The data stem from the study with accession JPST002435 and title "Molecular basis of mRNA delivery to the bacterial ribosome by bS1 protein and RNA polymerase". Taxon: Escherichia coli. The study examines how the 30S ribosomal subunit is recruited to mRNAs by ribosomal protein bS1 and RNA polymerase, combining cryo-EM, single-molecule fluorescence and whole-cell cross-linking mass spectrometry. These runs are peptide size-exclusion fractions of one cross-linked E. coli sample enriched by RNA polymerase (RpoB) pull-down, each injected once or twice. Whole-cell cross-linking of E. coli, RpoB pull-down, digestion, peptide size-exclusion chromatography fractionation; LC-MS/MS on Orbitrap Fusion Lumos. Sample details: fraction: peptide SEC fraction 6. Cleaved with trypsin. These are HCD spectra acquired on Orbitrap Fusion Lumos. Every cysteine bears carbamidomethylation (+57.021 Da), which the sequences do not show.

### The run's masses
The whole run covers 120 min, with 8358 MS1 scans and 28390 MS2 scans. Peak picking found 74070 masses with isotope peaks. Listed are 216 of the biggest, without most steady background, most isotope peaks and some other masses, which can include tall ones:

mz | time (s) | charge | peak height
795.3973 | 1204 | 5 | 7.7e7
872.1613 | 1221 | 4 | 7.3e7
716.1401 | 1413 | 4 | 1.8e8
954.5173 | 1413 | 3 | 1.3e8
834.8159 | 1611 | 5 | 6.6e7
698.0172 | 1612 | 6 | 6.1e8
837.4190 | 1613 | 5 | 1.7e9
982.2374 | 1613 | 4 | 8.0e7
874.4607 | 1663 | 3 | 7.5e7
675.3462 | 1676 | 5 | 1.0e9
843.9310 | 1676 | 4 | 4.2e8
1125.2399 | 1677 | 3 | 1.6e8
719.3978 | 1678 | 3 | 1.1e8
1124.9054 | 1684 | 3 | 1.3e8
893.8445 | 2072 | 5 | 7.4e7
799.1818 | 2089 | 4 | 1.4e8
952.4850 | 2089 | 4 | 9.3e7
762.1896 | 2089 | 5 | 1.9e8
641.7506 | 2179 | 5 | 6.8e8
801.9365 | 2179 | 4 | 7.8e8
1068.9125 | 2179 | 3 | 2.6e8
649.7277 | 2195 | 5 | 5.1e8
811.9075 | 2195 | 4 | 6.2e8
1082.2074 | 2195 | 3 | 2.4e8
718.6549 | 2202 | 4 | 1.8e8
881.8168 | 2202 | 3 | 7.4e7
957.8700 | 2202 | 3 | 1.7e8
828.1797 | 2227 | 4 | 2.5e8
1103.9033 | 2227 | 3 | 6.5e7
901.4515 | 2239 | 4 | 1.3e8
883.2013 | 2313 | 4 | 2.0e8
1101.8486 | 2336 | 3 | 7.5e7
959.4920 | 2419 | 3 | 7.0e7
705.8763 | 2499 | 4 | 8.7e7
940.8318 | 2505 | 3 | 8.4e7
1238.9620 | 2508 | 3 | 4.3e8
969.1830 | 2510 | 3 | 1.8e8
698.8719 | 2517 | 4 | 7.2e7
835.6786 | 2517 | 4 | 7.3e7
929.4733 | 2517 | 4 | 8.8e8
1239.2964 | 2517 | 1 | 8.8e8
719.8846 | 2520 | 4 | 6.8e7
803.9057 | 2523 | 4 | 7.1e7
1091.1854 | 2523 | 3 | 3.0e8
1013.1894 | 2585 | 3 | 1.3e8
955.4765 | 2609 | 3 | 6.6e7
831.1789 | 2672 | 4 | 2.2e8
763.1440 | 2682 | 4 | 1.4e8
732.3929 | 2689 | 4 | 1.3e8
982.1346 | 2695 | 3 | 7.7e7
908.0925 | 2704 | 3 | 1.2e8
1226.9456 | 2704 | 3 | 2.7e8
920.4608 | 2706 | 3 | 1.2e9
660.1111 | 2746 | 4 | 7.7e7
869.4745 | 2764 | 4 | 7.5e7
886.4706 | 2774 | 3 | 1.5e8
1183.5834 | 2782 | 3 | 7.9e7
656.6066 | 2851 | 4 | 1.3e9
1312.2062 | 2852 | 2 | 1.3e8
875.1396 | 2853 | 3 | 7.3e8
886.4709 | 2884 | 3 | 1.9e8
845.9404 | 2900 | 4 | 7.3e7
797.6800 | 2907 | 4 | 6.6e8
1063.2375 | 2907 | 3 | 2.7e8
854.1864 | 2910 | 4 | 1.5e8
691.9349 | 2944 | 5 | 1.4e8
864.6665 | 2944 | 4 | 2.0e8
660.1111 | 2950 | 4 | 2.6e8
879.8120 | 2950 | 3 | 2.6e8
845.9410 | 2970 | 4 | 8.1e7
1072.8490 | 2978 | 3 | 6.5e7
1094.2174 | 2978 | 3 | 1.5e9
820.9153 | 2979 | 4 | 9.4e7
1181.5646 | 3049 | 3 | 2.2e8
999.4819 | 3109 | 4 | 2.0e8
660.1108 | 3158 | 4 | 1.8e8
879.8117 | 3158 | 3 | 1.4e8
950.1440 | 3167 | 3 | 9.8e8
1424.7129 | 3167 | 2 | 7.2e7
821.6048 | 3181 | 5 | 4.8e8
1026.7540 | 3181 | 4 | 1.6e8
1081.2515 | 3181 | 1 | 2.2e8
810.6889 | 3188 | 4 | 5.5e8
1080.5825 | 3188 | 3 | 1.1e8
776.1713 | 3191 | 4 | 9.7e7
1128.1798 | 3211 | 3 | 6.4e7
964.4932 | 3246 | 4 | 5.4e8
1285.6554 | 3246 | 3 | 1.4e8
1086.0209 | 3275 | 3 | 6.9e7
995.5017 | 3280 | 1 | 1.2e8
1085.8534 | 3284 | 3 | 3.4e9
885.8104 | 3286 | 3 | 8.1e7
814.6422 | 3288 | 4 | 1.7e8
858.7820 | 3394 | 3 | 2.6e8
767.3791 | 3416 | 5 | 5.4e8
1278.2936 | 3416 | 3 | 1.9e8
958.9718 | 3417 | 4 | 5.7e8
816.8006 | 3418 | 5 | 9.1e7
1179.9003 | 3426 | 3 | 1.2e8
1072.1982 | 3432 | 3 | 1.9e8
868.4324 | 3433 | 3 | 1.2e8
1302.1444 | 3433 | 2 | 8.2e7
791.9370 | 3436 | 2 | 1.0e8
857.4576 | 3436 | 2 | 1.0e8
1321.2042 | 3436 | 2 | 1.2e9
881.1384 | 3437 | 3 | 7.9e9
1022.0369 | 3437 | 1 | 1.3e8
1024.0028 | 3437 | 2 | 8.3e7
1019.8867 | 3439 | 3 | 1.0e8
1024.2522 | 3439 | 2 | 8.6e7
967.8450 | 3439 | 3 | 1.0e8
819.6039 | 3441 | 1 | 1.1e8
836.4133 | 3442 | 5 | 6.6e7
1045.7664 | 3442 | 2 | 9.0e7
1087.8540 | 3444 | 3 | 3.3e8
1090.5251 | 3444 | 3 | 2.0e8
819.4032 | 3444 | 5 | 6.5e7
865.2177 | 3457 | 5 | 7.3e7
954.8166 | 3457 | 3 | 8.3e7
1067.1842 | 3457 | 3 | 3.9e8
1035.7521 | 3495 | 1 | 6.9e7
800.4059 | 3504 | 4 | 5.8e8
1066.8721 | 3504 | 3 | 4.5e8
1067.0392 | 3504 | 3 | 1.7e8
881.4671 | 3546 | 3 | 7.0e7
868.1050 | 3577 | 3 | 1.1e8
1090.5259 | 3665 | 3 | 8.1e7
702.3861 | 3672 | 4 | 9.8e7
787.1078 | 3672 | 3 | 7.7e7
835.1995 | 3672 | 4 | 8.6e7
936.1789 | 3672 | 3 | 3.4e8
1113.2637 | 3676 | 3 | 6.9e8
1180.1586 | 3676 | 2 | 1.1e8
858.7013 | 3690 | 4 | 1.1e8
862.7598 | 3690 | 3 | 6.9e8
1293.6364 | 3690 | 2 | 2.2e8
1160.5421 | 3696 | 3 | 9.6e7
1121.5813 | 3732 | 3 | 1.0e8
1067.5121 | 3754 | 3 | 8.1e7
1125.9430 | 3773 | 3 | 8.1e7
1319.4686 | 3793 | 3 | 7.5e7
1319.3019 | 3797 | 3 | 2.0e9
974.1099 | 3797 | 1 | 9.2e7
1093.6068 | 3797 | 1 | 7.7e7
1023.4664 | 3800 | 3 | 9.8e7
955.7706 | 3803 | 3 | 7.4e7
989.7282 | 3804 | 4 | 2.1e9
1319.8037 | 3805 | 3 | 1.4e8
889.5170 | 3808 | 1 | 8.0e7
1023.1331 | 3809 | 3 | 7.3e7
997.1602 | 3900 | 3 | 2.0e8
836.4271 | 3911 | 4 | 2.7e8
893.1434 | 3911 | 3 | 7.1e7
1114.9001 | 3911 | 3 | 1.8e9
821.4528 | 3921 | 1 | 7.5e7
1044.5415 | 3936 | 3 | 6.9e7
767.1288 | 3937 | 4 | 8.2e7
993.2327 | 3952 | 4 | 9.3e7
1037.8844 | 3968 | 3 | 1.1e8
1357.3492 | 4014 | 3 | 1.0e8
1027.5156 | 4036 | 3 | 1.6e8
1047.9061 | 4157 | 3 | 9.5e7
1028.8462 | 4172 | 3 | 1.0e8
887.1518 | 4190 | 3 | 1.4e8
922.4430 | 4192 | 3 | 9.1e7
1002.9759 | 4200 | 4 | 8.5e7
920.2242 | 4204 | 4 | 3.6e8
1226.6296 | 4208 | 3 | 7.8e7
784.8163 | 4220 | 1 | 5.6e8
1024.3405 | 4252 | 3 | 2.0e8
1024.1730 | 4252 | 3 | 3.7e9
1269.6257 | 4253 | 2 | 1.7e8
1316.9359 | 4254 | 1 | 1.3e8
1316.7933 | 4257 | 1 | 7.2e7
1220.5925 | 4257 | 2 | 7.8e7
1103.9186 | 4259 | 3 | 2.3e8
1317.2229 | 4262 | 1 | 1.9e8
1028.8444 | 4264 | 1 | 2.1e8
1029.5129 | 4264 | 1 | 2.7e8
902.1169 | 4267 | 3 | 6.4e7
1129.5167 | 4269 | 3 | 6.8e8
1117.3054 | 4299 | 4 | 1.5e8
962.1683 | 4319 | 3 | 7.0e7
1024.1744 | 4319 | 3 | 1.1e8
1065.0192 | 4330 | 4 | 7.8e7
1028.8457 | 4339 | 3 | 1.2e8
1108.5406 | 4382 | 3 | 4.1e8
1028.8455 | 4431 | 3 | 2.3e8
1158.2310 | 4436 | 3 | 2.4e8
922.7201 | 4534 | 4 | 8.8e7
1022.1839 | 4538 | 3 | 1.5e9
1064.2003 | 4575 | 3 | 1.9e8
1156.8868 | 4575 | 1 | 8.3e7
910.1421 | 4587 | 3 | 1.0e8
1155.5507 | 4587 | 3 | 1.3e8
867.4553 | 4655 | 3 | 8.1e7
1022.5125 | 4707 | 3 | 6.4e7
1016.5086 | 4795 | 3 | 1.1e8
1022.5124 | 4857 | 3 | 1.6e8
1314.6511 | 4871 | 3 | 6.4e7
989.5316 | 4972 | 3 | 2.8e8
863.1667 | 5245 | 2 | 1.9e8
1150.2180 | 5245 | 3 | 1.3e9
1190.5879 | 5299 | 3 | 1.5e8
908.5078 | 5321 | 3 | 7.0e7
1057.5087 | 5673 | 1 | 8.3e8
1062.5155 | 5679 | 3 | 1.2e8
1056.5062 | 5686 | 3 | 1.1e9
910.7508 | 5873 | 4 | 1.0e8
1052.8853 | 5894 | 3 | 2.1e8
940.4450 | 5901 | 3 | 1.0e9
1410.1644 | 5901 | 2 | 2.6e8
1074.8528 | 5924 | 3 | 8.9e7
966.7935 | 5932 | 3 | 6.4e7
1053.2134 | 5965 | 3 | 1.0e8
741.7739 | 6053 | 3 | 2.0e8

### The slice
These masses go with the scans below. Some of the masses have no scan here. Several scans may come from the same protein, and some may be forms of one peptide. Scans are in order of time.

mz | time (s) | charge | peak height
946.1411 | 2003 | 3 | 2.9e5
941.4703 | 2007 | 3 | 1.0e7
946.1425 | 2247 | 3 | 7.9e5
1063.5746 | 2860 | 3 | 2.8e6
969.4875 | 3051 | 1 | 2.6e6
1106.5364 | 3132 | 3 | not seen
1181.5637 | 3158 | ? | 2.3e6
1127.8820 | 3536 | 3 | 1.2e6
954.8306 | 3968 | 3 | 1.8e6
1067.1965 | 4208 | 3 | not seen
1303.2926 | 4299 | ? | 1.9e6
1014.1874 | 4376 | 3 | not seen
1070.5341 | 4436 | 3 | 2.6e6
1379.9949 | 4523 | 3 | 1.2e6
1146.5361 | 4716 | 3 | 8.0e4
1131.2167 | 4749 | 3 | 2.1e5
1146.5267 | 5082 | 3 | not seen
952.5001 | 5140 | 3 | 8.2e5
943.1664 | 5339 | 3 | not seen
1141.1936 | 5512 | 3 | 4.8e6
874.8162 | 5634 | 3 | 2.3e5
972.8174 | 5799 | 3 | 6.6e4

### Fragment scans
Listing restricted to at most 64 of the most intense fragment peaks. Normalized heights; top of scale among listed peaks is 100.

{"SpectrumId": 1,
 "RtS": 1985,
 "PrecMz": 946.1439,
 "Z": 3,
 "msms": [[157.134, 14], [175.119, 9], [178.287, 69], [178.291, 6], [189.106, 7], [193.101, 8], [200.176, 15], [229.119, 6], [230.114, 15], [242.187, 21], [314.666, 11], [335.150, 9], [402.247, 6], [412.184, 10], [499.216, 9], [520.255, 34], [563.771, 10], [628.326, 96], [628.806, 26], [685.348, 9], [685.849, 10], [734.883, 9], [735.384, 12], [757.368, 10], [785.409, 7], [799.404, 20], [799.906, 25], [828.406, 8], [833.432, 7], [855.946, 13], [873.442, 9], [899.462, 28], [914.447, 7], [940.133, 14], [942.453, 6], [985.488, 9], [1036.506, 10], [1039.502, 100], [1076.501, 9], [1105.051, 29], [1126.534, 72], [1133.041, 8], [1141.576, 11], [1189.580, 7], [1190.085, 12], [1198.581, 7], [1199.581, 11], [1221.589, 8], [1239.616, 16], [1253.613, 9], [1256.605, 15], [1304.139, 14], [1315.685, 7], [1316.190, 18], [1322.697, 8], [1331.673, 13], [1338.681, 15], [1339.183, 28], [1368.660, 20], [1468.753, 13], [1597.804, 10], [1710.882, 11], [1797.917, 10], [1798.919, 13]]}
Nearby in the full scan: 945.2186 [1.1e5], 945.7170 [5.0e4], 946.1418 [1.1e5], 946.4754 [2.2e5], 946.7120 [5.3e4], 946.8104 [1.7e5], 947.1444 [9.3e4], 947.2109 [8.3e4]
Fragment assignments: {"y1": 175.119, "int. DL": 229.119, "y5 2+": 314.666, "y2": 335.150, "int. PNAE": 412.184, "y9 2+": 520.255, "y10 2+": 563.771, "y5": 628.326, "b12 2+": 628.806, "b13 2+": 685.348, "b13 2+ iso1": 685.849, "b14 2+": 734.883, "b14 2+ iso1": 735.384, "y6": 757.368, "b7": 785.409, "b15 2+": 799.404, "b15 2+ iso1": 799.906, "y7": 828.406, "b16 2+": 855.946, "b17 2+": 899.462, "b8": 914.447, "prec-H2O 3+": 940.133, "y8": 942.453, "b9": 985.488, "y9": 1039.502, "b21 2+": 1105.051, "y10": 1126.534, "b11": 1141.576, "y11": 1239.616, "y23-NH3 2+": 1253.613, "b12": 1256.605, "y12": 1368.660, "b14": 1468.753, "b15": 1597.804, "b16": 1710.882, "b17": 1797.917, "b17 iso1": 1798.919}
Candidates:
1) EALEKAE[+14.0157]EAGVDLVEISPNAEPPVCR | 25%
2) EALE[+14.0157]KAEEAGVDLVEISPNAEPPVCR | 25%
3) E[+14.0157]ALEKAEEAGVDLVEISPNAEPPVCR | 25%
Localization is not certain.

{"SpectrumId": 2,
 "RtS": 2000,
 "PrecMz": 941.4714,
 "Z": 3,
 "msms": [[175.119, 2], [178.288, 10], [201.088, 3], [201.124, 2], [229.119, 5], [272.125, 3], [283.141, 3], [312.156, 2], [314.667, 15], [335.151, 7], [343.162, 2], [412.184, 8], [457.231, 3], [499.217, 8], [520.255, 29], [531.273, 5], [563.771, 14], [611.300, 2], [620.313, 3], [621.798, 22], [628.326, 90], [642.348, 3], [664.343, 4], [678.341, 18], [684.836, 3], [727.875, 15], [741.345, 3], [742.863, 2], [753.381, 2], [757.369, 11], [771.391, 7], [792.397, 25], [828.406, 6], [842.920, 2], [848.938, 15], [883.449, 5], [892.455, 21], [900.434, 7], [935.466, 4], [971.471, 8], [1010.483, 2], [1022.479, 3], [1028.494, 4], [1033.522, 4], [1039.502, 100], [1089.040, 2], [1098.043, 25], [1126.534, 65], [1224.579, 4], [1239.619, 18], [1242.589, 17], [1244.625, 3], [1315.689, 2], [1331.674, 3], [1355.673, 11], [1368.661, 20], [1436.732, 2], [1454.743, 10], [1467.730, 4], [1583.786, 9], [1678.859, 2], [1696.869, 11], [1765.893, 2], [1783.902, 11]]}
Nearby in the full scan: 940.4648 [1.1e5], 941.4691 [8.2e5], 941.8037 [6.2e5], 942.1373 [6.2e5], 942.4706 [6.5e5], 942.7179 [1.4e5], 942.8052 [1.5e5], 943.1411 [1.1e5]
Fragment assignments: {"y1": 175.119, "b2": 201.088, "int. IS": 201.124, "int. DL": 229.119, "int. GVD": 272.125, "int. PNA": 283.141, "y5 2+": 314.667, "y2": 335.151, "int. AGVD": 343.162, "int. PNAE": 412.184, "int. DLVE": 457.231, "y9 2+": 520.255, "y4": 531.273, "y10 2+": 563.771, "y5-NH3": 611.300, "y11 2+": 620.313, "b12 2+": 621.798, "y5": 628.326, "b6": 642.348, "b13 2+": 678.341, "y12 2+": 684.836, "b14 2+": 727.875, "b7-H2O": 753.381, "y6": 757.369, "b7": 771.391, "b15 2+": 792.397, "y7": 828.406, "b16 2+": 848.938, "b17-H2O 2+": 883.449, "b17 2+": 892.455, "b8": 900.434, "prec-H2O 3+": 935.466, "b9": 971.471, "b10-H2O": 1010.483, "y9-NH3": 1022.479, "b10": 1028.494, "b20 2+": 1033.522, "y9": 1039.502, "b21-H2O 2+": 1089.040, "b21 2+": 1098.043, "y10": 1126.534, "b12-H2O": 1224.579, "y11": 1239.619, "b12": 1242.589, "b24 2+": 1244.625, "b13": 1355.673, "y12": 1368.661, "b14-H2O": 1436.732, "b14": 1454.743, "y13": 1467.730, "b15": 1583.786, "b16-H2O": 1678.859, "b16": 1696.869, "b17-H2O": 1765.893, "b17": 1783.902}
Candidates:
1) EALEKAEEAGVDLVEISPNAEPPVCR | 99%

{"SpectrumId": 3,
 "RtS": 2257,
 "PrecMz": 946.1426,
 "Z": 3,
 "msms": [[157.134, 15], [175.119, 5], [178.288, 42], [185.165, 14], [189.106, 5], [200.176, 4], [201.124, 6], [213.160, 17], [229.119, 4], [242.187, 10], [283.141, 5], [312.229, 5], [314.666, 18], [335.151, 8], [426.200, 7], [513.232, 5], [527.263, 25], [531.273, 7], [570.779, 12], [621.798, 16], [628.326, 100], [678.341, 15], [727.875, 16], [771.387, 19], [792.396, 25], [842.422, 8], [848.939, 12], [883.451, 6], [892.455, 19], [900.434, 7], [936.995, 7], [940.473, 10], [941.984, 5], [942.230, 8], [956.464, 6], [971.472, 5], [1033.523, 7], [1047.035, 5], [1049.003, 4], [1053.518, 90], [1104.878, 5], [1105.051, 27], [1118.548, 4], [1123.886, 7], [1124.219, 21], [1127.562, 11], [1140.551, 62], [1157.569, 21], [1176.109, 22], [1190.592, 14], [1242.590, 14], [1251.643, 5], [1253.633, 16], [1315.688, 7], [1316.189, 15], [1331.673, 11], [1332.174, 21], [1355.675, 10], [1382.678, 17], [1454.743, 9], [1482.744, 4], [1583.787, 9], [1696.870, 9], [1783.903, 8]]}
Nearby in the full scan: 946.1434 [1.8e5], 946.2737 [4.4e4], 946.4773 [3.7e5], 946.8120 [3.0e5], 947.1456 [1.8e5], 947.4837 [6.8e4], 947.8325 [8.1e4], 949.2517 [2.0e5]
Compared with scan 2, this peptide measures about 14.01 Da heavier. Shared peaks include scan 2's b17, b17 2+, b20 2+, y1, y2, y4, y5 and y5 2+. Moved by the same mass, divided by the ion's charge: scan 2's b21 2+ to 1105.051, b24 2+ to 1251.643, y7 to 842.422, y9 to 1053.518, y9 2+ to 527.263.
Fragment assignments: {"y1": 175.119, "int. LV-CO": 185.165, "int. IS": 201.124, "int. LV": 213.160, "int. DL": 229.119, "int. PNA": 283.141, "y5 2+": 314.666, "y2": 335.151, "int. PNAE[+14.0157]": 426.200, "y9 2+": 527.263, "y4": 531.273, "y10 2+": 570.779, "b12 2+": 621.798, "y5": 628.326, "b13 2+": 678.341, "b14 2+": 727.875, "b7": 771.387, "b15 2+": 792.396, "y7": 842.422, "b16 2+": 848.939, "b17-H2O 2+": 883.451, "b17 2+": 892.455, "b8": 900.434, "prec-NH3 3+": 940.473, "y8": 956.464, "b9": 971.472, "b20 2+": 1033.523, "y9": 1053.518, "b21 2+": 1105.051, "b11": 1127.562, "y10": 1140.551, "b12": 1242.590, "b24 2+": 1251.643, "y11": 1253.633, "b13": 1355.675, "y12": 1382.678, "b14": 1454.743, "b15": 1583.787, "b16": 1696.870, "b17": 1783.903}
Candidates:
1) EALEKAEEAGVDLVEISPNAE[+14.0157]PPVCR | 90%

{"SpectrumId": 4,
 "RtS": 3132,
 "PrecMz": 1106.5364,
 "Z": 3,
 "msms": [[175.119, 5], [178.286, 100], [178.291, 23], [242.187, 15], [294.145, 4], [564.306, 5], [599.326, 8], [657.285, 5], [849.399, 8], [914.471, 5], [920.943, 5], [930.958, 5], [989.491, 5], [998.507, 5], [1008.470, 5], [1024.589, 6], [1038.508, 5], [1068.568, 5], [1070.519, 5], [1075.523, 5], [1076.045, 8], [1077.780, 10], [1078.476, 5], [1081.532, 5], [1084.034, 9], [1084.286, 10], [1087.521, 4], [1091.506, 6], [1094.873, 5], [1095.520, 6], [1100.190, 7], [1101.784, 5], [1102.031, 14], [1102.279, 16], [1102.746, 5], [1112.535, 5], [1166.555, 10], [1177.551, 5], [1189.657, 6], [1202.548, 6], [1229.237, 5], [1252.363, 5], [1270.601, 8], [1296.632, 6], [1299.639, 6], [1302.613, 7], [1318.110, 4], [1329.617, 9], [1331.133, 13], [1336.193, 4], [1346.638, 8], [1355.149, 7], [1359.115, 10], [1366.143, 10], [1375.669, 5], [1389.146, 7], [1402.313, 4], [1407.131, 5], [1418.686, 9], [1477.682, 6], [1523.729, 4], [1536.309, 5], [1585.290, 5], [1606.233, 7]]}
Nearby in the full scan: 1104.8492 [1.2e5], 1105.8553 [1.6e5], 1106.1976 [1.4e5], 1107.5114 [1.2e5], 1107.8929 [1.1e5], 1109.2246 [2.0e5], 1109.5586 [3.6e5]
Fragment assignments: {"y1": 175.119, "y5": 599.326, "b16 2+": 849.399, "y8": 914.471, "prec-NH3 3+": 1100.190, "y10": 1166.555, "y24 2+": 1296.632, "y11": 1329.617, "b25 2+": 1359.115}
Candidates:
1) RDSHPMAVMCGITGALAAFYHDSLDVNNPR at M+2 | 60%

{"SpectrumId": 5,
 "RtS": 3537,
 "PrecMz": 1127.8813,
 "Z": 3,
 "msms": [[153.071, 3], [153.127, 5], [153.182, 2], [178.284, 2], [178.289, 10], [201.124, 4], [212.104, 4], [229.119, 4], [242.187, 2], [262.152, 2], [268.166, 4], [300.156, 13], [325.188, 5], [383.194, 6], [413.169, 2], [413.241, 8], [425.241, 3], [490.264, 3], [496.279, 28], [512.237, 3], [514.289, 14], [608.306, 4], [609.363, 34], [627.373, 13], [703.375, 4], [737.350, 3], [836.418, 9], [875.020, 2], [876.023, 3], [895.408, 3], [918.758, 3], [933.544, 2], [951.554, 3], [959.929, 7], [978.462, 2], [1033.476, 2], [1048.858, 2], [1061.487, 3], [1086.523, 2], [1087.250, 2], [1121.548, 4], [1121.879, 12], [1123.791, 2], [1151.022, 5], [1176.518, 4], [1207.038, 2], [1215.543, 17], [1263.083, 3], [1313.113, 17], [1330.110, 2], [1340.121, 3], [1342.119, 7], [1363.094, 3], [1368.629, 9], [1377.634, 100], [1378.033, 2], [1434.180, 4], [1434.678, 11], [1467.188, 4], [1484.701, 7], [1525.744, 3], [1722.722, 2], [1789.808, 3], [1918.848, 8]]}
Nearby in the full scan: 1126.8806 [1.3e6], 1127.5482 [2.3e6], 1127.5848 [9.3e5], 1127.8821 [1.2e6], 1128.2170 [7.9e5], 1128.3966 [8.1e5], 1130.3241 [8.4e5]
Fragment assignments: no assignments
Candidates: unknown

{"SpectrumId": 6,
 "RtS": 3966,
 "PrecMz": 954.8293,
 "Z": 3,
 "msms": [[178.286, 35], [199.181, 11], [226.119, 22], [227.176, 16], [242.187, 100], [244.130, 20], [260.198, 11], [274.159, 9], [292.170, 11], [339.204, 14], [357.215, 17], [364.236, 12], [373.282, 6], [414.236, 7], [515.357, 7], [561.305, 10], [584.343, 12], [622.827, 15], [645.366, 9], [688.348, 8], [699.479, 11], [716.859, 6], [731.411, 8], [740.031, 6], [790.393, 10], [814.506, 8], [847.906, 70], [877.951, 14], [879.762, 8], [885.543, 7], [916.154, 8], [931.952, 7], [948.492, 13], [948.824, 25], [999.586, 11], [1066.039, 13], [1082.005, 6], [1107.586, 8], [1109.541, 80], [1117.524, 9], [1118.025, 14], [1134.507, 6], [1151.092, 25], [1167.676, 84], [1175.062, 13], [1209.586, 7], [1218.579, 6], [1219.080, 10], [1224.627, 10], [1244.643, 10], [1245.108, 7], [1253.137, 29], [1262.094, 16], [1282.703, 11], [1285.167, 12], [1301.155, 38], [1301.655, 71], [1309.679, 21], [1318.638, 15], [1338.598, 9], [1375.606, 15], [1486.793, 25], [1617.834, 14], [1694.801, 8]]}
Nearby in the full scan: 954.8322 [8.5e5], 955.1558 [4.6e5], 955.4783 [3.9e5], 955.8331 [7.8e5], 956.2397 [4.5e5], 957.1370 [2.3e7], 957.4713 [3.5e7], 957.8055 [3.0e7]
Fragment assignments: {"int. LL-CO": 199.181, "b2-H2O": 226.119, "int. LL": 227.176, "y2-H2O": 242.187, "b2": 244.130, "y2": 260.198, "b3-H2O": 339.204, "b3": 357.215, "y3": 373.282, "b4": 414.236, "y5": 515.357, "b5": 561.305, "y12 2+": 584.343, "b11 2+": 622.827, "b12 2+": 688.348, "y7": 699.479, "b13 2+": 716.859, "b7": 731.411, "b14 2+": 790.393, "y8": 814.506, "b15 2+": 847.906, "y17 2+": 877.951, "y9": 885.543, "y26 3+": 916.154, "b17 2+": 931.952, "prec-H2O 3+": 948.492, "prec-NH3 3+": 948.824, "y10": 999.586, "y20 2+": 1066.039, "b20 2+": 1082.005, "b10": 1107.586, "b21 2+": 1117.524, "b21 2+ iso1": 1118.025, "y22 2+": 1151.092, "y12": 1167.676, "b23 2+": 1209.586, "y23 2+": 1224.627, "b11": 1244.643, "b24 2+": 1245.108, "y24 2+": 1253.137, "y13": 1282.703, "y25-NH3 2+": 1301.155, "b25 2+": 1301.655, "y25 2+": 1309.679, "y15": 1486.793, "y16": 1617.834, "b15": 1694.801}
Candidates:
1) DKLGFGIYNVHMGFDPANADALAALLK at M+1 | 99%

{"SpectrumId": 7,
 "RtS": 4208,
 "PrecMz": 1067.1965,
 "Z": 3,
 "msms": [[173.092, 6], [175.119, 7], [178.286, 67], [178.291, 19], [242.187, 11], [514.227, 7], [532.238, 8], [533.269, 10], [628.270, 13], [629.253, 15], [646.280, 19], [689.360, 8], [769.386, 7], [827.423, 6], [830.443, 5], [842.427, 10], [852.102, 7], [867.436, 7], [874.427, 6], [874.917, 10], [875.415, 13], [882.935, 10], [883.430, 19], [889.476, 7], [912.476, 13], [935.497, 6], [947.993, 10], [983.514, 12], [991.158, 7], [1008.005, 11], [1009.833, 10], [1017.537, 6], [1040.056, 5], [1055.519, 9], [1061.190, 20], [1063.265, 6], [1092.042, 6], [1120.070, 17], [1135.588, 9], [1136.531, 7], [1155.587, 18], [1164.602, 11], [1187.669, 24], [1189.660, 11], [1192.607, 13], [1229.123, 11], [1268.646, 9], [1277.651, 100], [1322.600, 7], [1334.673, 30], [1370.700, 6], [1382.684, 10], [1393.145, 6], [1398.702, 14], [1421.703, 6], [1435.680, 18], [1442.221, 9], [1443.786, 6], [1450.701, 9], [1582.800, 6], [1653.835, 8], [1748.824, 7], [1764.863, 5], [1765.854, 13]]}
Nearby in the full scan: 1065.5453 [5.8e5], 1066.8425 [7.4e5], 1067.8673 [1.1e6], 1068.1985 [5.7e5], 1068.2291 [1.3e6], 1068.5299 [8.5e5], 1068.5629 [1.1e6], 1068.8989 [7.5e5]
Fragment assignments: {"b2": 173.092, "y2-H2O": 242.187, "b7-H2O": 514.227, "b7": 532.238, "b8-H2O": 628.270, "b8-NH3": 629.253, "b8": 646.280, "y17 2+": 827.423, "y9": 830.443, "y19 2+": 912.476, "y20 2+": 947.993, "y21 2+": 983.514, "y32 3+": 1009.833, "y22 2+": 1040.056, "prec-H2O 3+": 1061.190, "y23 2+": 1120.070, "y12": 1135.588, "y24 2+": 1155.587, "y13": 1192.607, "y25 2+": 1229.123, "y26-H2O 2+": 1268.646, "y26 2+": 1277.651, "y27 2+": 1334.673, "y14": 1382.684, "y29 2+": 1398.702, "y30 2+": 1442.221, "y16": 1582.800, "y17": 1653.835}
Candidates:
1) TAGSSGANPFACIAAGIASLW[+3.9949]GPAHGGANEAALK | 90%

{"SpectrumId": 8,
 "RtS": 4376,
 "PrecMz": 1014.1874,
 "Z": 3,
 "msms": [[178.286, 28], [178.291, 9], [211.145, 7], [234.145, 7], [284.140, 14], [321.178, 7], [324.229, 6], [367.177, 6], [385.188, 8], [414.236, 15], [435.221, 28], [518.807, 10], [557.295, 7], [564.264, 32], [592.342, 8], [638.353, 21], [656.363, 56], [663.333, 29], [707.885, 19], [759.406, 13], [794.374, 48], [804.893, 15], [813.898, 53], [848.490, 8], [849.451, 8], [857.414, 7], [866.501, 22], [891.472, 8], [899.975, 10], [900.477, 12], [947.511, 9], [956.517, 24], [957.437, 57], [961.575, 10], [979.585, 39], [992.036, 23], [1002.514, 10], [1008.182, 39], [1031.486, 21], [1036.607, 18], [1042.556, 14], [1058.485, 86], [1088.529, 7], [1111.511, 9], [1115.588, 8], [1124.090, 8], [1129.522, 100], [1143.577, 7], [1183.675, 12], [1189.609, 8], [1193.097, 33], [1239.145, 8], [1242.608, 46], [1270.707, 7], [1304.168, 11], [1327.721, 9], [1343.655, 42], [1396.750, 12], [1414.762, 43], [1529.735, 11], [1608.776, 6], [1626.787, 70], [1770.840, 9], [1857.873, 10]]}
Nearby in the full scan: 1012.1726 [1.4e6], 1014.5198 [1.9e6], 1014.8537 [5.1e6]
Fragment assignments: {"int. PL": 211.145, "y2": 234.145, "int. PW": 284.140, "y3": 321.178, "int. PLI": 324.229, "int. PWT-H2O": 367.177, "int. PWT": 385.188, "int. KGEV": 414.236, "y5": 435.221, "b10 2+": 518.807, "b5": 557.295, "y6": 564.264, "b11 2+": 592.342, "b6-H2O": 638.353, "b6": 656.363, "y7": 663.333, "b14 2+": 707.885, "y8": 794.374, "y15-H2O 2+": 804.893, "y15 2+": 813.898, "b8-H2O": 848.490, "b16 2+": 849.451, "y16 2+": 857.414, "b8": 866.501, "b17 2+": 899.975, "b17 2+ iso1": 900.477, "b18-H2O 2+": 947.511, "b18 2+": 956.517, "y9": 957.437, "b9-H2O": 961.575, "b9": 979.585, "b19 2+": 992.036, "prec-H2O 3+": 1008.182, "y20 2+": 1031.486, "b10": 1036.607, "b20 2+": 1042.556, "y10": 1058.485, "y11-H2O": 1111.511, "b21-NH3 2+": 1115.588, "b21 2+": 1124.090, "y11": 1129.522, "b11": 1183.675, "b22 2+": 1189.609, "y23 2+": 1193.097, "b23 2+": 1239.145, "y12": 1242.608, "b12": 1270.707, "b13": 1327.721, "y13": 1343.655, "b14-H2O": 1396.750, "b14": 1414.762, "y14": 1529.735, "y15-H2O": 1608.776, "y15": 1626.787, "y17": 1770.840, "y18": 1857.873}
Candidates:
1) ELKGEVPLIGFSGSPWTLATYMVEGGSSK | 99%

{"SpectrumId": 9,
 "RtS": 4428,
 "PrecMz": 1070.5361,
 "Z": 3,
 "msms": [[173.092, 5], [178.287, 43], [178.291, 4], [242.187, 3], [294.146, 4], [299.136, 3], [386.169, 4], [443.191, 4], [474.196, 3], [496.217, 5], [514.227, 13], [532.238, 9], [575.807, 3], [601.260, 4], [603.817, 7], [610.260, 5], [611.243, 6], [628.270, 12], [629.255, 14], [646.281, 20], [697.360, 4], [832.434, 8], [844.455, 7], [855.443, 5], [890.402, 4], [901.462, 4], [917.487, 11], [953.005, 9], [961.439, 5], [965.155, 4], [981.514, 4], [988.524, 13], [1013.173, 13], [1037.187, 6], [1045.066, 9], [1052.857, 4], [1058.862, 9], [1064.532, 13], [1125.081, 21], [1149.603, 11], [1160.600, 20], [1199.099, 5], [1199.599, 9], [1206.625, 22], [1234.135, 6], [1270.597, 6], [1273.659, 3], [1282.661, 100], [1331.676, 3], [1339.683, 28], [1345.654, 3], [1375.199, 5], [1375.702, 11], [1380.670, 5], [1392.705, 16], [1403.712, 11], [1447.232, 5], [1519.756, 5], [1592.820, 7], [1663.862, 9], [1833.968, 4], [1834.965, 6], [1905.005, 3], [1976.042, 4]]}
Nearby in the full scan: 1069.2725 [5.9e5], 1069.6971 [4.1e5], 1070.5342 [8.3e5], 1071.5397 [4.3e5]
Compared with scan 7, the neutral mass is about 10.02 Da heavier. Recurring here: scan 7's b2, b7 and b8. Moved by the same mass, divided by the ion's charge: scan 7's y14 to 1392.705, y16 to 1592.820, y17 to 1663.862, y17 2+ to 832.434, y19 2+ to 917.487.
Fragment assignments: {"b2": 173.092, "y2-H2O": 242.187, "b4-H2O": 299.136, "b5-H2O": 386.169, "b6-H2O": 443.191, "b7-H2O": 514.227, "b7": 532.238, "y13 2+": 603.817, "b8-H2O": 628.270, "b8-NH3": 629.255, "b8": 646.281, "y17 2+": 832.434, "y9": 844.455, "b10": 890.402, "y19 2+": 917.487, "y20 2+": 953.005, "b11": 961.439, "y10": 981.514, "y21 2+": 988.524, "y32 3+": 1013.173, "y22 2+": 1045.066, "prec-H2O 3+": 1064.532, "y23 2+": 1125.081, "y12": 1149.603, "y24 2+": 1160.600, "y13": 1206.625, "y25 2+": 1234.135, "y26-H2O 2+": 1273.659, "y26 2+": 1282.661, "y27 2+": 1339.683, "y28 2+": 1375.199, "y28 2+ iso1": 1375.702, "y14": 1392.705, "y29 2+": 1403.712, "y30 2+": 1447.232, "y16": 1592.820, "y17": 1663.862, "y19": 1833.968, "y19 iso1": 1834.965, "y20": 1905.005, "y21": 1976.042}
Candidates:
1) TAGSSGANPFACIAAGIASLWGPAHGGANE[+14.0157]AALK | 80%

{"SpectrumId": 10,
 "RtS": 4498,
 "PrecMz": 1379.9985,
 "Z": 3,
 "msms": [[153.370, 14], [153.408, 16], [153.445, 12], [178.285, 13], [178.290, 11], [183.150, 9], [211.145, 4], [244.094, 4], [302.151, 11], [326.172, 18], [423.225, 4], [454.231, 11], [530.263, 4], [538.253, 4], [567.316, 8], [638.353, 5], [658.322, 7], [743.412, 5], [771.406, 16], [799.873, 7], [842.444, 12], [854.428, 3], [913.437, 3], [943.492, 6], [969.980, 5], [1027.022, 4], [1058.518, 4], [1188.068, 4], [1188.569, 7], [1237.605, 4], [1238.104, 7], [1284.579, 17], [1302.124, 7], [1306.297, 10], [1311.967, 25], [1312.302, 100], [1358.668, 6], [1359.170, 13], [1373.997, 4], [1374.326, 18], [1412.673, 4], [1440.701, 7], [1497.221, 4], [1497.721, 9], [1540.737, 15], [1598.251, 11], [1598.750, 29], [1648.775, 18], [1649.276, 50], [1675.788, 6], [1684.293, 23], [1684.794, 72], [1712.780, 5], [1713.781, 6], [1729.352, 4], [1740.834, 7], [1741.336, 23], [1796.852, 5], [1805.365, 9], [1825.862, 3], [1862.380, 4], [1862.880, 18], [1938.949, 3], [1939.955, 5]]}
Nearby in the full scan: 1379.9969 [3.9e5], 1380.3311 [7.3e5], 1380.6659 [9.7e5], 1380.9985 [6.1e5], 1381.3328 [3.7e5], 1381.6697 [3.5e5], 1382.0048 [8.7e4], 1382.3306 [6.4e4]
Fragment assignments: {"b3": 302.151, "int. PID": 326.172, "y3": 423.225, "int. PIDQ": 454.231, "b5": 530.263, "y4": 538.253, "int. PIDQL": 567.316, "int. PIDQLA": 638.353, "b6": 658.322, "a7": 743.412, "b7": 771.406, "y13 2+": 799.873, "b8": 842.444, "y15 2+": 913.437, "b9": 943.492, "y16 2+": 969.980, "b10": 1058.518, "y19 2+": 1188.068, "y19 2+ iso1": 1188.569, "y20 2+": 1237.605, "y20 2+ iso1": 1238.104, "y10": 1284.579, "y21 2+": 1302.124, "y33 3+": 1311.967, "y33 3+ iso1": 1312.302, "y22 2+": 1358.668, "y22 2+ iso1": 1359.170, "prec-H2O 3+": 1373.997, "prec-NH3 3+": 1374.326, "y11": 1412.673, "y24 2+": 1497.221, "y24 2+ iso1": 1497.721, "y25 2+": 1540.737, "y26 2+": 1598.251, "y13": 1598.750, "y27 2+": 1648.775, "y27 2+ iso1": 1649.276, "y28-NH3 2+": 1675.788, "y28 2+": 1684.293, "y28 2+ iso1": 1684.794, "y14": 1712.780, "y14 iso1": 1713.781, "y29 2+": 1740.834, "y29 2+ iso1": 1741.336, "y15": 1825.862, "y31 2+": 1862.380, "y31 2+ iso1": 1862.880, "y16": 1938.949, "y16 iso1": 1939.955}
Candidates:
1) GFPIDQLATDSNYLEVCYILLNGEKPTQEQYDEFK | 99%

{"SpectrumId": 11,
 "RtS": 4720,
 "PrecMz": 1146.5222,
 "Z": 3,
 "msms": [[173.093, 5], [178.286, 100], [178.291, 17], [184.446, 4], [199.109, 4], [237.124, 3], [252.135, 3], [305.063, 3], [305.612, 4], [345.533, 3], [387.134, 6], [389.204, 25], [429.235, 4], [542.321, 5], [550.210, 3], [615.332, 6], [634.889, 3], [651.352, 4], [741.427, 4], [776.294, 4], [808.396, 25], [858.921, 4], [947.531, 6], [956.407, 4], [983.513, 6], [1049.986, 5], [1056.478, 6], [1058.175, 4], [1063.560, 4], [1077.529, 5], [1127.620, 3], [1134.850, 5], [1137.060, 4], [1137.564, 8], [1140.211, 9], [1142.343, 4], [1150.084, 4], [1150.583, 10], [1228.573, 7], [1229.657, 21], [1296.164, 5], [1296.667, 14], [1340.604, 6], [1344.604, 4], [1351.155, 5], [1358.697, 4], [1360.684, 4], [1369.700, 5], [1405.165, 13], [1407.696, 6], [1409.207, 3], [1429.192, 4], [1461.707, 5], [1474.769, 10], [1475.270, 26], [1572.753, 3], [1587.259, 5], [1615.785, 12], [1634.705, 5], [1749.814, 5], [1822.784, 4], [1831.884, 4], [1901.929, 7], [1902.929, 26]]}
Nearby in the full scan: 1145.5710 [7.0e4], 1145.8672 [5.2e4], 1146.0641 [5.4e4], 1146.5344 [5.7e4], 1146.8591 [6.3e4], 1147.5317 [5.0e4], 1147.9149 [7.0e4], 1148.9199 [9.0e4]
Fragment assignments: {"y10 2+": 615.332, "y6": 741.427, "y13 2+": 808.396, "y14 2+": 858.921, "y20 2+": 1228.573, "y10": 1229.657, "b12": 1340.604, "y11": 1358.697, "y13": 1615.785, "b14": 1634.705, "b16": 1822.784}
Candidates:
1) NDLSYAGNFLNMM[+15.9949]FSTPCEPYEVNPILER | 75%
2) NDLSYAGNFLNM[+15.9949]MFSTPCEPYEVNPILER | 15%
Localization is not certain.

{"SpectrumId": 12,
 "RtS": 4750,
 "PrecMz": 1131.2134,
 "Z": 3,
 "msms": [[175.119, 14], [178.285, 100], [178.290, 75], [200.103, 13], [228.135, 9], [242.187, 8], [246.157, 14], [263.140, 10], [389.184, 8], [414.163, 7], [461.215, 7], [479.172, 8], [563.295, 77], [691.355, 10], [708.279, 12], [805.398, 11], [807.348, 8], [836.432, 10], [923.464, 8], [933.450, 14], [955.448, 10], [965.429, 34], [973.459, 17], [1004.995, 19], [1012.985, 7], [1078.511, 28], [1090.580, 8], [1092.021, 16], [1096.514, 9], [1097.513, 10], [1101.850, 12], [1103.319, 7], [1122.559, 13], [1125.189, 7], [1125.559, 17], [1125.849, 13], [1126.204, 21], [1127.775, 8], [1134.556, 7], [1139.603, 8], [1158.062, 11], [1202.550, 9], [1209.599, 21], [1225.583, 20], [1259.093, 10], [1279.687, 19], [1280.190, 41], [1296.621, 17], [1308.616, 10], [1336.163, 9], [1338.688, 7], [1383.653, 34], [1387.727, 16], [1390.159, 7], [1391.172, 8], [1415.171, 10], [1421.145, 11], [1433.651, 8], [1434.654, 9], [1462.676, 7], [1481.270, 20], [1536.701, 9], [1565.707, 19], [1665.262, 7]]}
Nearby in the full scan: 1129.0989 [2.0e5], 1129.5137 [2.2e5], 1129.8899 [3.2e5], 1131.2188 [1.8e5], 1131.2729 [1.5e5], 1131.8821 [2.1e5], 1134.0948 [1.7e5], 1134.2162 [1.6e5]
Fragment assignments: {"y1": 175.119, "b2": 200.103, "y2": 246.157, "int. PGYA": 389.184, "b4": 461.215, "y5": 563.295, "y6": 691.355, "y7": 805.398, "b8": 933.450, "y8": 965.429, "y19 2+": 1012.985, "y9": 1078.511, "y21 2+": 1092.021, "b9": 1096.514, "b9 iso1": 1097.513, "b10": 1209.599, "y10": 1225.583, "y11": 1296.621, "y12": 1383.653}
Candidates:
1) AQFNPFDLYLGTSAGAQNLSAFICNQPGYAR | 99%

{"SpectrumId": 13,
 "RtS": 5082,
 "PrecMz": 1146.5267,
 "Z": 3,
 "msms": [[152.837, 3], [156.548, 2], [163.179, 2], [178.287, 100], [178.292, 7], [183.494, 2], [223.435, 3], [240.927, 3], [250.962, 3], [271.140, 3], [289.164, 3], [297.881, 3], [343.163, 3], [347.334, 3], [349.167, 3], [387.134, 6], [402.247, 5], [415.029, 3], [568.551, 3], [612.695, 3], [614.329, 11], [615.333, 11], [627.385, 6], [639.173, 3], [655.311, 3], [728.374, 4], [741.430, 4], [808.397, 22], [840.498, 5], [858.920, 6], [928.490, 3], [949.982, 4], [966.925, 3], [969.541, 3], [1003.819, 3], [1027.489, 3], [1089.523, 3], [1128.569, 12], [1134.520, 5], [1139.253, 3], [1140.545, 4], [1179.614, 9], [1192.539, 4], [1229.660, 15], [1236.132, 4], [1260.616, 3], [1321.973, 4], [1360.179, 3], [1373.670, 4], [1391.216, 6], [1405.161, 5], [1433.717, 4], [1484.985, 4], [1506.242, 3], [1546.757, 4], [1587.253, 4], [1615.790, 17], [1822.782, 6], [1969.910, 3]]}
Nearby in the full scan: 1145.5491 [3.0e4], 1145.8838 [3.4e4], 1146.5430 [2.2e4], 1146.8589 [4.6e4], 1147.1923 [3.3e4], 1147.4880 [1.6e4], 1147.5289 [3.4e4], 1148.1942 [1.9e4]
Fragment assignments: {"b3": 343.163, "int. PCE": 387.134, "y10 2+": 615.333, "y5": 627.385, "y6": 741.430, "y13 2+": 808.397, "y7": 840.498, "y14 2+": 858.920, "y8": 969.541, "b11-NH3": 1192.539, "y10": 1229.660, "y13": 1615.790, "b16": 1822.782}
Candidates:
1) NDLSYAGNFLNMM[+15.9949]FSTPCEPYEVNPILER | 50%
2) NDLSYAGNFLNM[+15.9949]MFSTPCEPYEVNPILER | 40%
Localization is not certain.
Apparently also in the isolation window: GTSVYFPSQVIPM[+15.9949]LPEVLSNGLCSLNPQVDR/3 at m/z 1145.24, with y5 614.329, b6 655.311, y6 728.374, y8 928.490, b11 1179.614

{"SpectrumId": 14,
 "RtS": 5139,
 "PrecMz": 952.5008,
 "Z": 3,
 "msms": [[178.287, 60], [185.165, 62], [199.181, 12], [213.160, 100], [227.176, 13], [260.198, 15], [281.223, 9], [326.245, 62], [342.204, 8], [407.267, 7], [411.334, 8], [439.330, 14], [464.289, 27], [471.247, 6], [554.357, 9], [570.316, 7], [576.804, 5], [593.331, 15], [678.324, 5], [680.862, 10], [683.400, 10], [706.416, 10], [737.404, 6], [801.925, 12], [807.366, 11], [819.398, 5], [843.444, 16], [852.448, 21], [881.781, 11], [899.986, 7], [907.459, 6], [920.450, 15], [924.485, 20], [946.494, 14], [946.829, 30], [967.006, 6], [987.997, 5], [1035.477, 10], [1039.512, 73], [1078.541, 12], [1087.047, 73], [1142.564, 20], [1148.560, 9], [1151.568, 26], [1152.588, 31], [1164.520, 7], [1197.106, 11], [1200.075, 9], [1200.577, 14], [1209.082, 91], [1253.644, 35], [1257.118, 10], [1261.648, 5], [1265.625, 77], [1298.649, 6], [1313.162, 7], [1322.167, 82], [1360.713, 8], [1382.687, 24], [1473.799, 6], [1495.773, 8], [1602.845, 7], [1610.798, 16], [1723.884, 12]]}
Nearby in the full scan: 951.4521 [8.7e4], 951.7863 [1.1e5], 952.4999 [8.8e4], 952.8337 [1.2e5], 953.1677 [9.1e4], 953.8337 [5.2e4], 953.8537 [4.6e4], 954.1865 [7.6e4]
Fragment assignments: {"a2": 185.165, "int. LL-CO": 199.181, "b2": 213.160, "int. LL": 227.176, "y2": 260.198, "b3": 326.245, "int. LLD": 342.204, "y3": 407.267, "a4": 411.334, "b4": 439.330, "y4": 464.289, "int. LLDE": 471.247, "b5": 554.357, "y9 2+": 576.804, "y5": 593.331, "int. PTNHLD": 678.324, "b12 2+": 680.862, "b6": 683.400, "y6": 706.416, "b13 2+": 737.404, "b14 2+": 801.925, "b15-H2O 2+": 843.444, "b15 2+": 852.448, "y22 3+": 881.781, "b16-H2O 2+": 899.986, "y7-NH3": 907.459, "y7": 924.485, "prec-H2O 3+": 946.494, "prec-NH3 3+": 946.829, "y16 2+": 987.997, "y8": 1039.512, "y18-NH3 2+": 1078.541, "y18 2+": 1087.047, "y19-H2O 2+": 1142.564, "y19 2+": 1151.568, "y9": 1152.588, "y20-H2O 2+": 1200.075, "y20-NH3 2+": 1200.577, "y20 2+": 1209.082, "y10": 1253.644, "y21-NH3 2+": 1257.118, "y21 2+": 1265.625, "b22 2+": 1298.649, "y22-H2O 2+": 1313.162, "y22 2+": 1322.167, "b12": 1360.713, "y11": 1382.687, "b13": 1473.799, "y12": 1495.773, "b14": 1602.845, "y13": 1610.798, "y14": 1723.884}
Candidates:
1) VLLLDEPTNHLDIETIDW[+31.9898]LEGFLK | 90%

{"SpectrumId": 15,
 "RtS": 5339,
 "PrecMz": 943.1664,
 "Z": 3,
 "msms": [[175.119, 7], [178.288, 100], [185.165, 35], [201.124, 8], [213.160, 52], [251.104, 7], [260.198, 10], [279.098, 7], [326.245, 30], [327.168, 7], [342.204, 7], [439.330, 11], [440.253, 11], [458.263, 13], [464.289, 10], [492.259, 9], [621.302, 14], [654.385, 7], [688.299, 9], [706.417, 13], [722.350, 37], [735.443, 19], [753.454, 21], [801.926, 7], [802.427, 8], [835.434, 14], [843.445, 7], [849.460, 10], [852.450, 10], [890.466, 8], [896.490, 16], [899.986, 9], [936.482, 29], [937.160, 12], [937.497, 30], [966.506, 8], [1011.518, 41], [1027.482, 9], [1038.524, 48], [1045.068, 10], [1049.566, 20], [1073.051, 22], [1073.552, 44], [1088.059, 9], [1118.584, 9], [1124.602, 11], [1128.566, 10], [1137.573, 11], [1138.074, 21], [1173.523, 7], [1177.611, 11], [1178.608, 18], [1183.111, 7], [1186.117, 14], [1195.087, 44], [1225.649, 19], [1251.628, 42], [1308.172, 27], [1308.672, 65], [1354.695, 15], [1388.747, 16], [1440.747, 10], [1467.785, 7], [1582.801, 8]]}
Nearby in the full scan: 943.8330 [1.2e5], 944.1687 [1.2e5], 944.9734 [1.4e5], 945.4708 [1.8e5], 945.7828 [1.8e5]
Against scan 14, the neutral mass is about 28.00 Da lighter. Shared peaks include scan 14's b2, b3, b4, b14 2+, b15 2+, y2, y4 and y6. Shifted by that mass: scan 14's y7 to 896.490, y8 to 1011.518, y9 to 1124.602, y10 to 1225.649, y11 to 1354.695.
Fragment assignments: {"a2": 185.165, "b2": 213.160, "y2": 260.198, "b3": 326.245, "int. LLD": 342.204, "b4": 439.330, "y4": 464.289, "y6": 706.417, "b14 2+": 801.926, "b14 2+ iso1": 802.427, "b15-H2O 2+": 843.445, "b15 2+": 852.450, "y7": 896.490, "b16-H2O 2+": 899.986, "prec-H2O 3+": 937.160, "prec-NH3 3+": 937.497, "b17 2+": 966.506, "y8": 1011.518, "y18 2+": 1073.051, "y18 2+ iso1": 1073.552, "y9": 1124.602, "y19-H2O 2+": 1128.566, "y19 2+": 1137.573, "y19 2+ iso1": 1138.074, "y20 2+": 1195.087, "y10": 1225.649, "y21 2+": 1251.628, "y22 2+": 1308.172, "y22 2+ iso1": 1308.672, "y11": 1354.695, "y12": 1467.785, "y13": 1582.801}
Candidates:
1) VLLLDEPTNHLDIETIDW[+3.9949]LEGFLK | 90%

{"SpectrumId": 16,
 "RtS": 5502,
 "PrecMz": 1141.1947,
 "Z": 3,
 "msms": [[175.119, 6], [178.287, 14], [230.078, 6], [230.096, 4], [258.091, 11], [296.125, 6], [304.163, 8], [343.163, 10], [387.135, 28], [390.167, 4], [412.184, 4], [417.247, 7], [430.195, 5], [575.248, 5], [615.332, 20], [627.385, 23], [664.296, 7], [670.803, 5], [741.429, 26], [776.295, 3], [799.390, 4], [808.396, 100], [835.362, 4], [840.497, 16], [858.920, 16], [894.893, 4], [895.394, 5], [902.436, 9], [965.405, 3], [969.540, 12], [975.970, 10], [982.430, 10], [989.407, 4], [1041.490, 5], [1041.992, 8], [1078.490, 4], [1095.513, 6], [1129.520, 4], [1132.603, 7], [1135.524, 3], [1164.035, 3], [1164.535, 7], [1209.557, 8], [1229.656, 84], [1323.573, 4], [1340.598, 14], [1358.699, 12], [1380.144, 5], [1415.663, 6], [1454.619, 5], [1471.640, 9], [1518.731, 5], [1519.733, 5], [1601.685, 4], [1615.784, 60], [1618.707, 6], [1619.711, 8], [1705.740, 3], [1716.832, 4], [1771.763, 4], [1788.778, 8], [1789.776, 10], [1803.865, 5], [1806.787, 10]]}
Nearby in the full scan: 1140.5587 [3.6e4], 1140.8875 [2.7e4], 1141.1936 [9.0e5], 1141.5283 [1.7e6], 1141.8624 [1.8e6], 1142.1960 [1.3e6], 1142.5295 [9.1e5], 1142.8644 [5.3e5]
Fragment assignments: {"y1": 175.119, "b2": 230.078, "int. PC-CO": 230.096, "int. PC": 258.091, "y2": 304.163, "b3": 343.163, "int. PCE": 387.135, "int. EPY": 390.167, "b4-H2O": 412.184, "y3": 417.247, "b4": 430.195, "b5-H2O": 575.248, "y10 2+": 615.332, "y5": 627.385, "b6": 664.296, "y6": 741.429, "int. PCEPYE": 776.295, "y13-H2O 2+": 799.390, "y13 2+": 808.396, "b8": 835.362, "y7": 840.497, "y14 2+": 858.920, "y15 2+": 902.436, "b9-NH3": 965.405, "y8": 969.540, "y16 2+": 975.970, "b9": 982.430, "y17 2+": 1041.490, "y17 2+ iso1": 1041.992, "b10-NH3": 1078.490, "b10": 1095.513, "y9": 1132.603, "prec-NH3 3+": 1135.524, "y19 2+": 1164.035, "y19 2+ iso1": 1164.535, "b11": 1209.557, "y10": 1229.656, "b12-NH3": 1323.573, "b12": 1340.598, "y11": 1358.699, "b13-NH3": 1454.619, "b13": 1471.640, "y12": 1518.731, "y12 iso1": 1519.733, "b14-NH3": 1601.685, "y13": 1615.784, "b14": 1618.707, "b14 iso1": 1619.711, "b15": 1705.740, "y14": 1716.832, "b16-H2O": 1788.778, "b16-NH3": 1789.776, "y15": 1803.865, "b16": 1806.787}
Candidates:
1) NDLSYAGNFLNMMFSTPCEPYEVNPILER | 99%

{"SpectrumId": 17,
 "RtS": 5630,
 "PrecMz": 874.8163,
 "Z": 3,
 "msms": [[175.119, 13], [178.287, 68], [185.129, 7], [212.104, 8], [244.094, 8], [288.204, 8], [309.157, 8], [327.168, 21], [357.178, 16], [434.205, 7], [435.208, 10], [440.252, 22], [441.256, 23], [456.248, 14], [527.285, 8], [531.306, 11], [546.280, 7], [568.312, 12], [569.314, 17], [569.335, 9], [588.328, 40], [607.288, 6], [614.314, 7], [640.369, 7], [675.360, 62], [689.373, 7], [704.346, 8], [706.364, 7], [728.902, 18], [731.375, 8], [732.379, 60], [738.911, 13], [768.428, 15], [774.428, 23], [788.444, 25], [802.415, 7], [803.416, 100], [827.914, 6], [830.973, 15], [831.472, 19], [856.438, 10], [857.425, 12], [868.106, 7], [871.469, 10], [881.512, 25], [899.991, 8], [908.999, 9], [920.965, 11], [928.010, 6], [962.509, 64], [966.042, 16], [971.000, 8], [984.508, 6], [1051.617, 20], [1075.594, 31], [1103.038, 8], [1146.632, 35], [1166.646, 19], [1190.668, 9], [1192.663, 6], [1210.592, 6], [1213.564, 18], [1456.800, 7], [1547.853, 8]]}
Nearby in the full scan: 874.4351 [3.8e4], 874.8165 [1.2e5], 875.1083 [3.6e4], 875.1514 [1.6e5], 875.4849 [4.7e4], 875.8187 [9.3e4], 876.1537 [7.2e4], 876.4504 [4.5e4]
Fragment assignments: {"y1": 175.119, "int. LA": 185.129, "int. PN": 212.104, "int. NE": 244.094, "y2": 288.204, "b3": 357.178, "b4": 456.248, "y4": 531.306, "b5": 569.335, "y5": 588.328, "b6": 640.369, "y6": 675.360, "y14 2+": 728.902, "b7": 768.428, "y7": 788.444, "y17 2+": 871.469, "b8": 881.512, "y18 2+": 928.010, "y9": 962.509, "b10": 1051.617, "y10": 1075.594, "y11": 1146.632, "b11": 1166.646, "y14": 1456.800, "b15": 1547.853}
Candidates:
1) INEVLAQLGLDPNVALSSLSGGWLR | 99%

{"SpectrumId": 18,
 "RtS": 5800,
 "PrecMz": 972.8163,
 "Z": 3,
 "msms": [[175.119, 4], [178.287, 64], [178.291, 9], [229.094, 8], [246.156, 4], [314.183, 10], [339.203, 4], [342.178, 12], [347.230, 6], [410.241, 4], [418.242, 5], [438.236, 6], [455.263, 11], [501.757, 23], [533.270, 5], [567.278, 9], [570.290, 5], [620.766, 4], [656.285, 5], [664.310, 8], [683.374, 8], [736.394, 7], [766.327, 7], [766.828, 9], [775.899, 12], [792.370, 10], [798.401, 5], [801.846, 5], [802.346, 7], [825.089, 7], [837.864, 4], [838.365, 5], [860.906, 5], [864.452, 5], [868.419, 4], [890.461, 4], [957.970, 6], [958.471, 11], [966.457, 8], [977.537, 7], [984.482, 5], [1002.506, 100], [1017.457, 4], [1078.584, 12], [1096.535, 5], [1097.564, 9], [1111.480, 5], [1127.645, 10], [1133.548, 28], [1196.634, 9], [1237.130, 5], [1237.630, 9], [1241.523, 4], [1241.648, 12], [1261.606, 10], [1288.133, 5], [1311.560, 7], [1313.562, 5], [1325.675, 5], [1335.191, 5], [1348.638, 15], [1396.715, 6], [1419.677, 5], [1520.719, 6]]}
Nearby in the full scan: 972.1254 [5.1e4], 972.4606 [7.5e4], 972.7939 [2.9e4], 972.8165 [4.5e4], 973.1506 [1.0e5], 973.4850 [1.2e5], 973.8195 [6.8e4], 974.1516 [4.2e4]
Fragment assignments: {"y1": 175.119, "b3": 229.094, "y2": 246.156, "a4": 314.183, "int. PLQ": 339.203, "b4": 342.178, "y4": 418.242, "b5-NH3": 438.236, "b5": 455.263, "y9 2+": 501.757, "y5": 533.270, "y10 2+": 567.278, "b6": 570.290, "y6": 664.310, "b7": 683.374, "y7": 792.370, "b8": 798.401, "y16 2+": 860.906, "y18-H2O 2+": 957.970, "y18-NH3 2+": 958.471, "b9": 984.482, "y9": 1002.506, "b10": 1097.564, "y10": 1133.548, "b11": 1196.634, "y11": 1261.606, "y23 2+": 1288.133, "b12": 1325.675, "y12": 1348.638, "b13": 1396.715, "y13": 1419.677, "y14": 1520.719}
Candidates:
1) GGNLIDLDWLVEATASQMPLQMDTAAR | 99%

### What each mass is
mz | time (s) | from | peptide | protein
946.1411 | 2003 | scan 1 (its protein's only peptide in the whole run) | EALEKAE[+14.0157]EAGVDLVEISPNAEPPVCR (only a guess) | infC, if the peptide is right (rests on one peptide)
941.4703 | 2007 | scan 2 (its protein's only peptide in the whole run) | EALEKAEEAGVDLVEISPNAEPPVCR | infC (rests on one peptide)
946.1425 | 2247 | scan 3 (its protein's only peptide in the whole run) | EALEKAEEAGVDLVEISPNAE[+14.0157]PPVCR | infC (rests on one peptide)
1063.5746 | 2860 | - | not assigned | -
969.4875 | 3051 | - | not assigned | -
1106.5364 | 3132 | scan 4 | RDSHPMAVMCGITGALAAFYHDSLDVNNPR at M+2 (uncertain) | gltA, if the peptide is right
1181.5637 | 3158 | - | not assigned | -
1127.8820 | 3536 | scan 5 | not assigned | -
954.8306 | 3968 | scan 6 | DKLGFGIYNVHMGFDPANADALAALLK at M+1 | rnb
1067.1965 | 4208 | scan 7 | TAGSSGANPFACIAAGIASLW[+3.9949]GPAHGGANEAALK | gltA
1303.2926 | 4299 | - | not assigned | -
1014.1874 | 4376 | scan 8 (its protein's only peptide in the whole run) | ELKGEVPLIGFSGSPWTLATYMVEGGSSK | hemE (rests on one peptide)
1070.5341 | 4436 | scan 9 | TAGSSGANPFACIAAGIASLWGPAHGGANE[+14.0157]AALK (uncertain) | gltA, if the peptide is right
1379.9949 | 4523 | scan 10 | GFPIDQLATDSNYLEVCYILLNGEKPTQEQYDEFK | gltA
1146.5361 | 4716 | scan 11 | NDLSYAGNFLNMM[+15.9949]FSTPCEPYEVNPILER (site uncertain) | gltA
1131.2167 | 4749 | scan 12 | AQFNPFDLYLGTSAGAQNLSAFICNQPGYAR | yjjU
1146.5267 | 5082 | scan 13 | NDLSYAGNFLNMM[+15.9949]FSTPCEPYEVNPILER (site uncertain) | gltA
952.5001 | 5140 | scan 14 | VLLLDEPTNHLDIETIDW[+31.9898]LEGFLK | uup
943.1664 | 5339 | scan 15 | VLLLDEPTNHLDIETIDW[+3.9949]LEGFLK | uup
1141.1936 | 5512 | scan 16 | NDLSYAGNFLNMMFSTPCEPYEVNPILER | gltA
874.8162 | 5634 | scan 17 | INEVLAQLGLDPNVALSSLSGGWLR | uup
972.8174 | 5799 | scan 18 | GGNLIDLDWLVEATASQMPLQMDTAAR | yjjU

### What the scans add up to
- Scans 7, 10, 11, 13 and 16: 3 peptides of Citrate synthase (gltA, P0ABH7). These scans cover residues 71-105, 190-218 and 241-274 of its 427 residues. Scans 4 and 9 may belong here too.
- Scans 12 and 18: 2 peptides of Uncharacterized protein YjjU (yjjU, P39407). These scans cover residues 49-79 and 100-126 of its 357 residues.
- Scans 14, 15 and 17: 2 peptides of ATP-binding protein Uup (uup, P43672). These scans cover residues 139-163 and 177-200 of its 635 residues.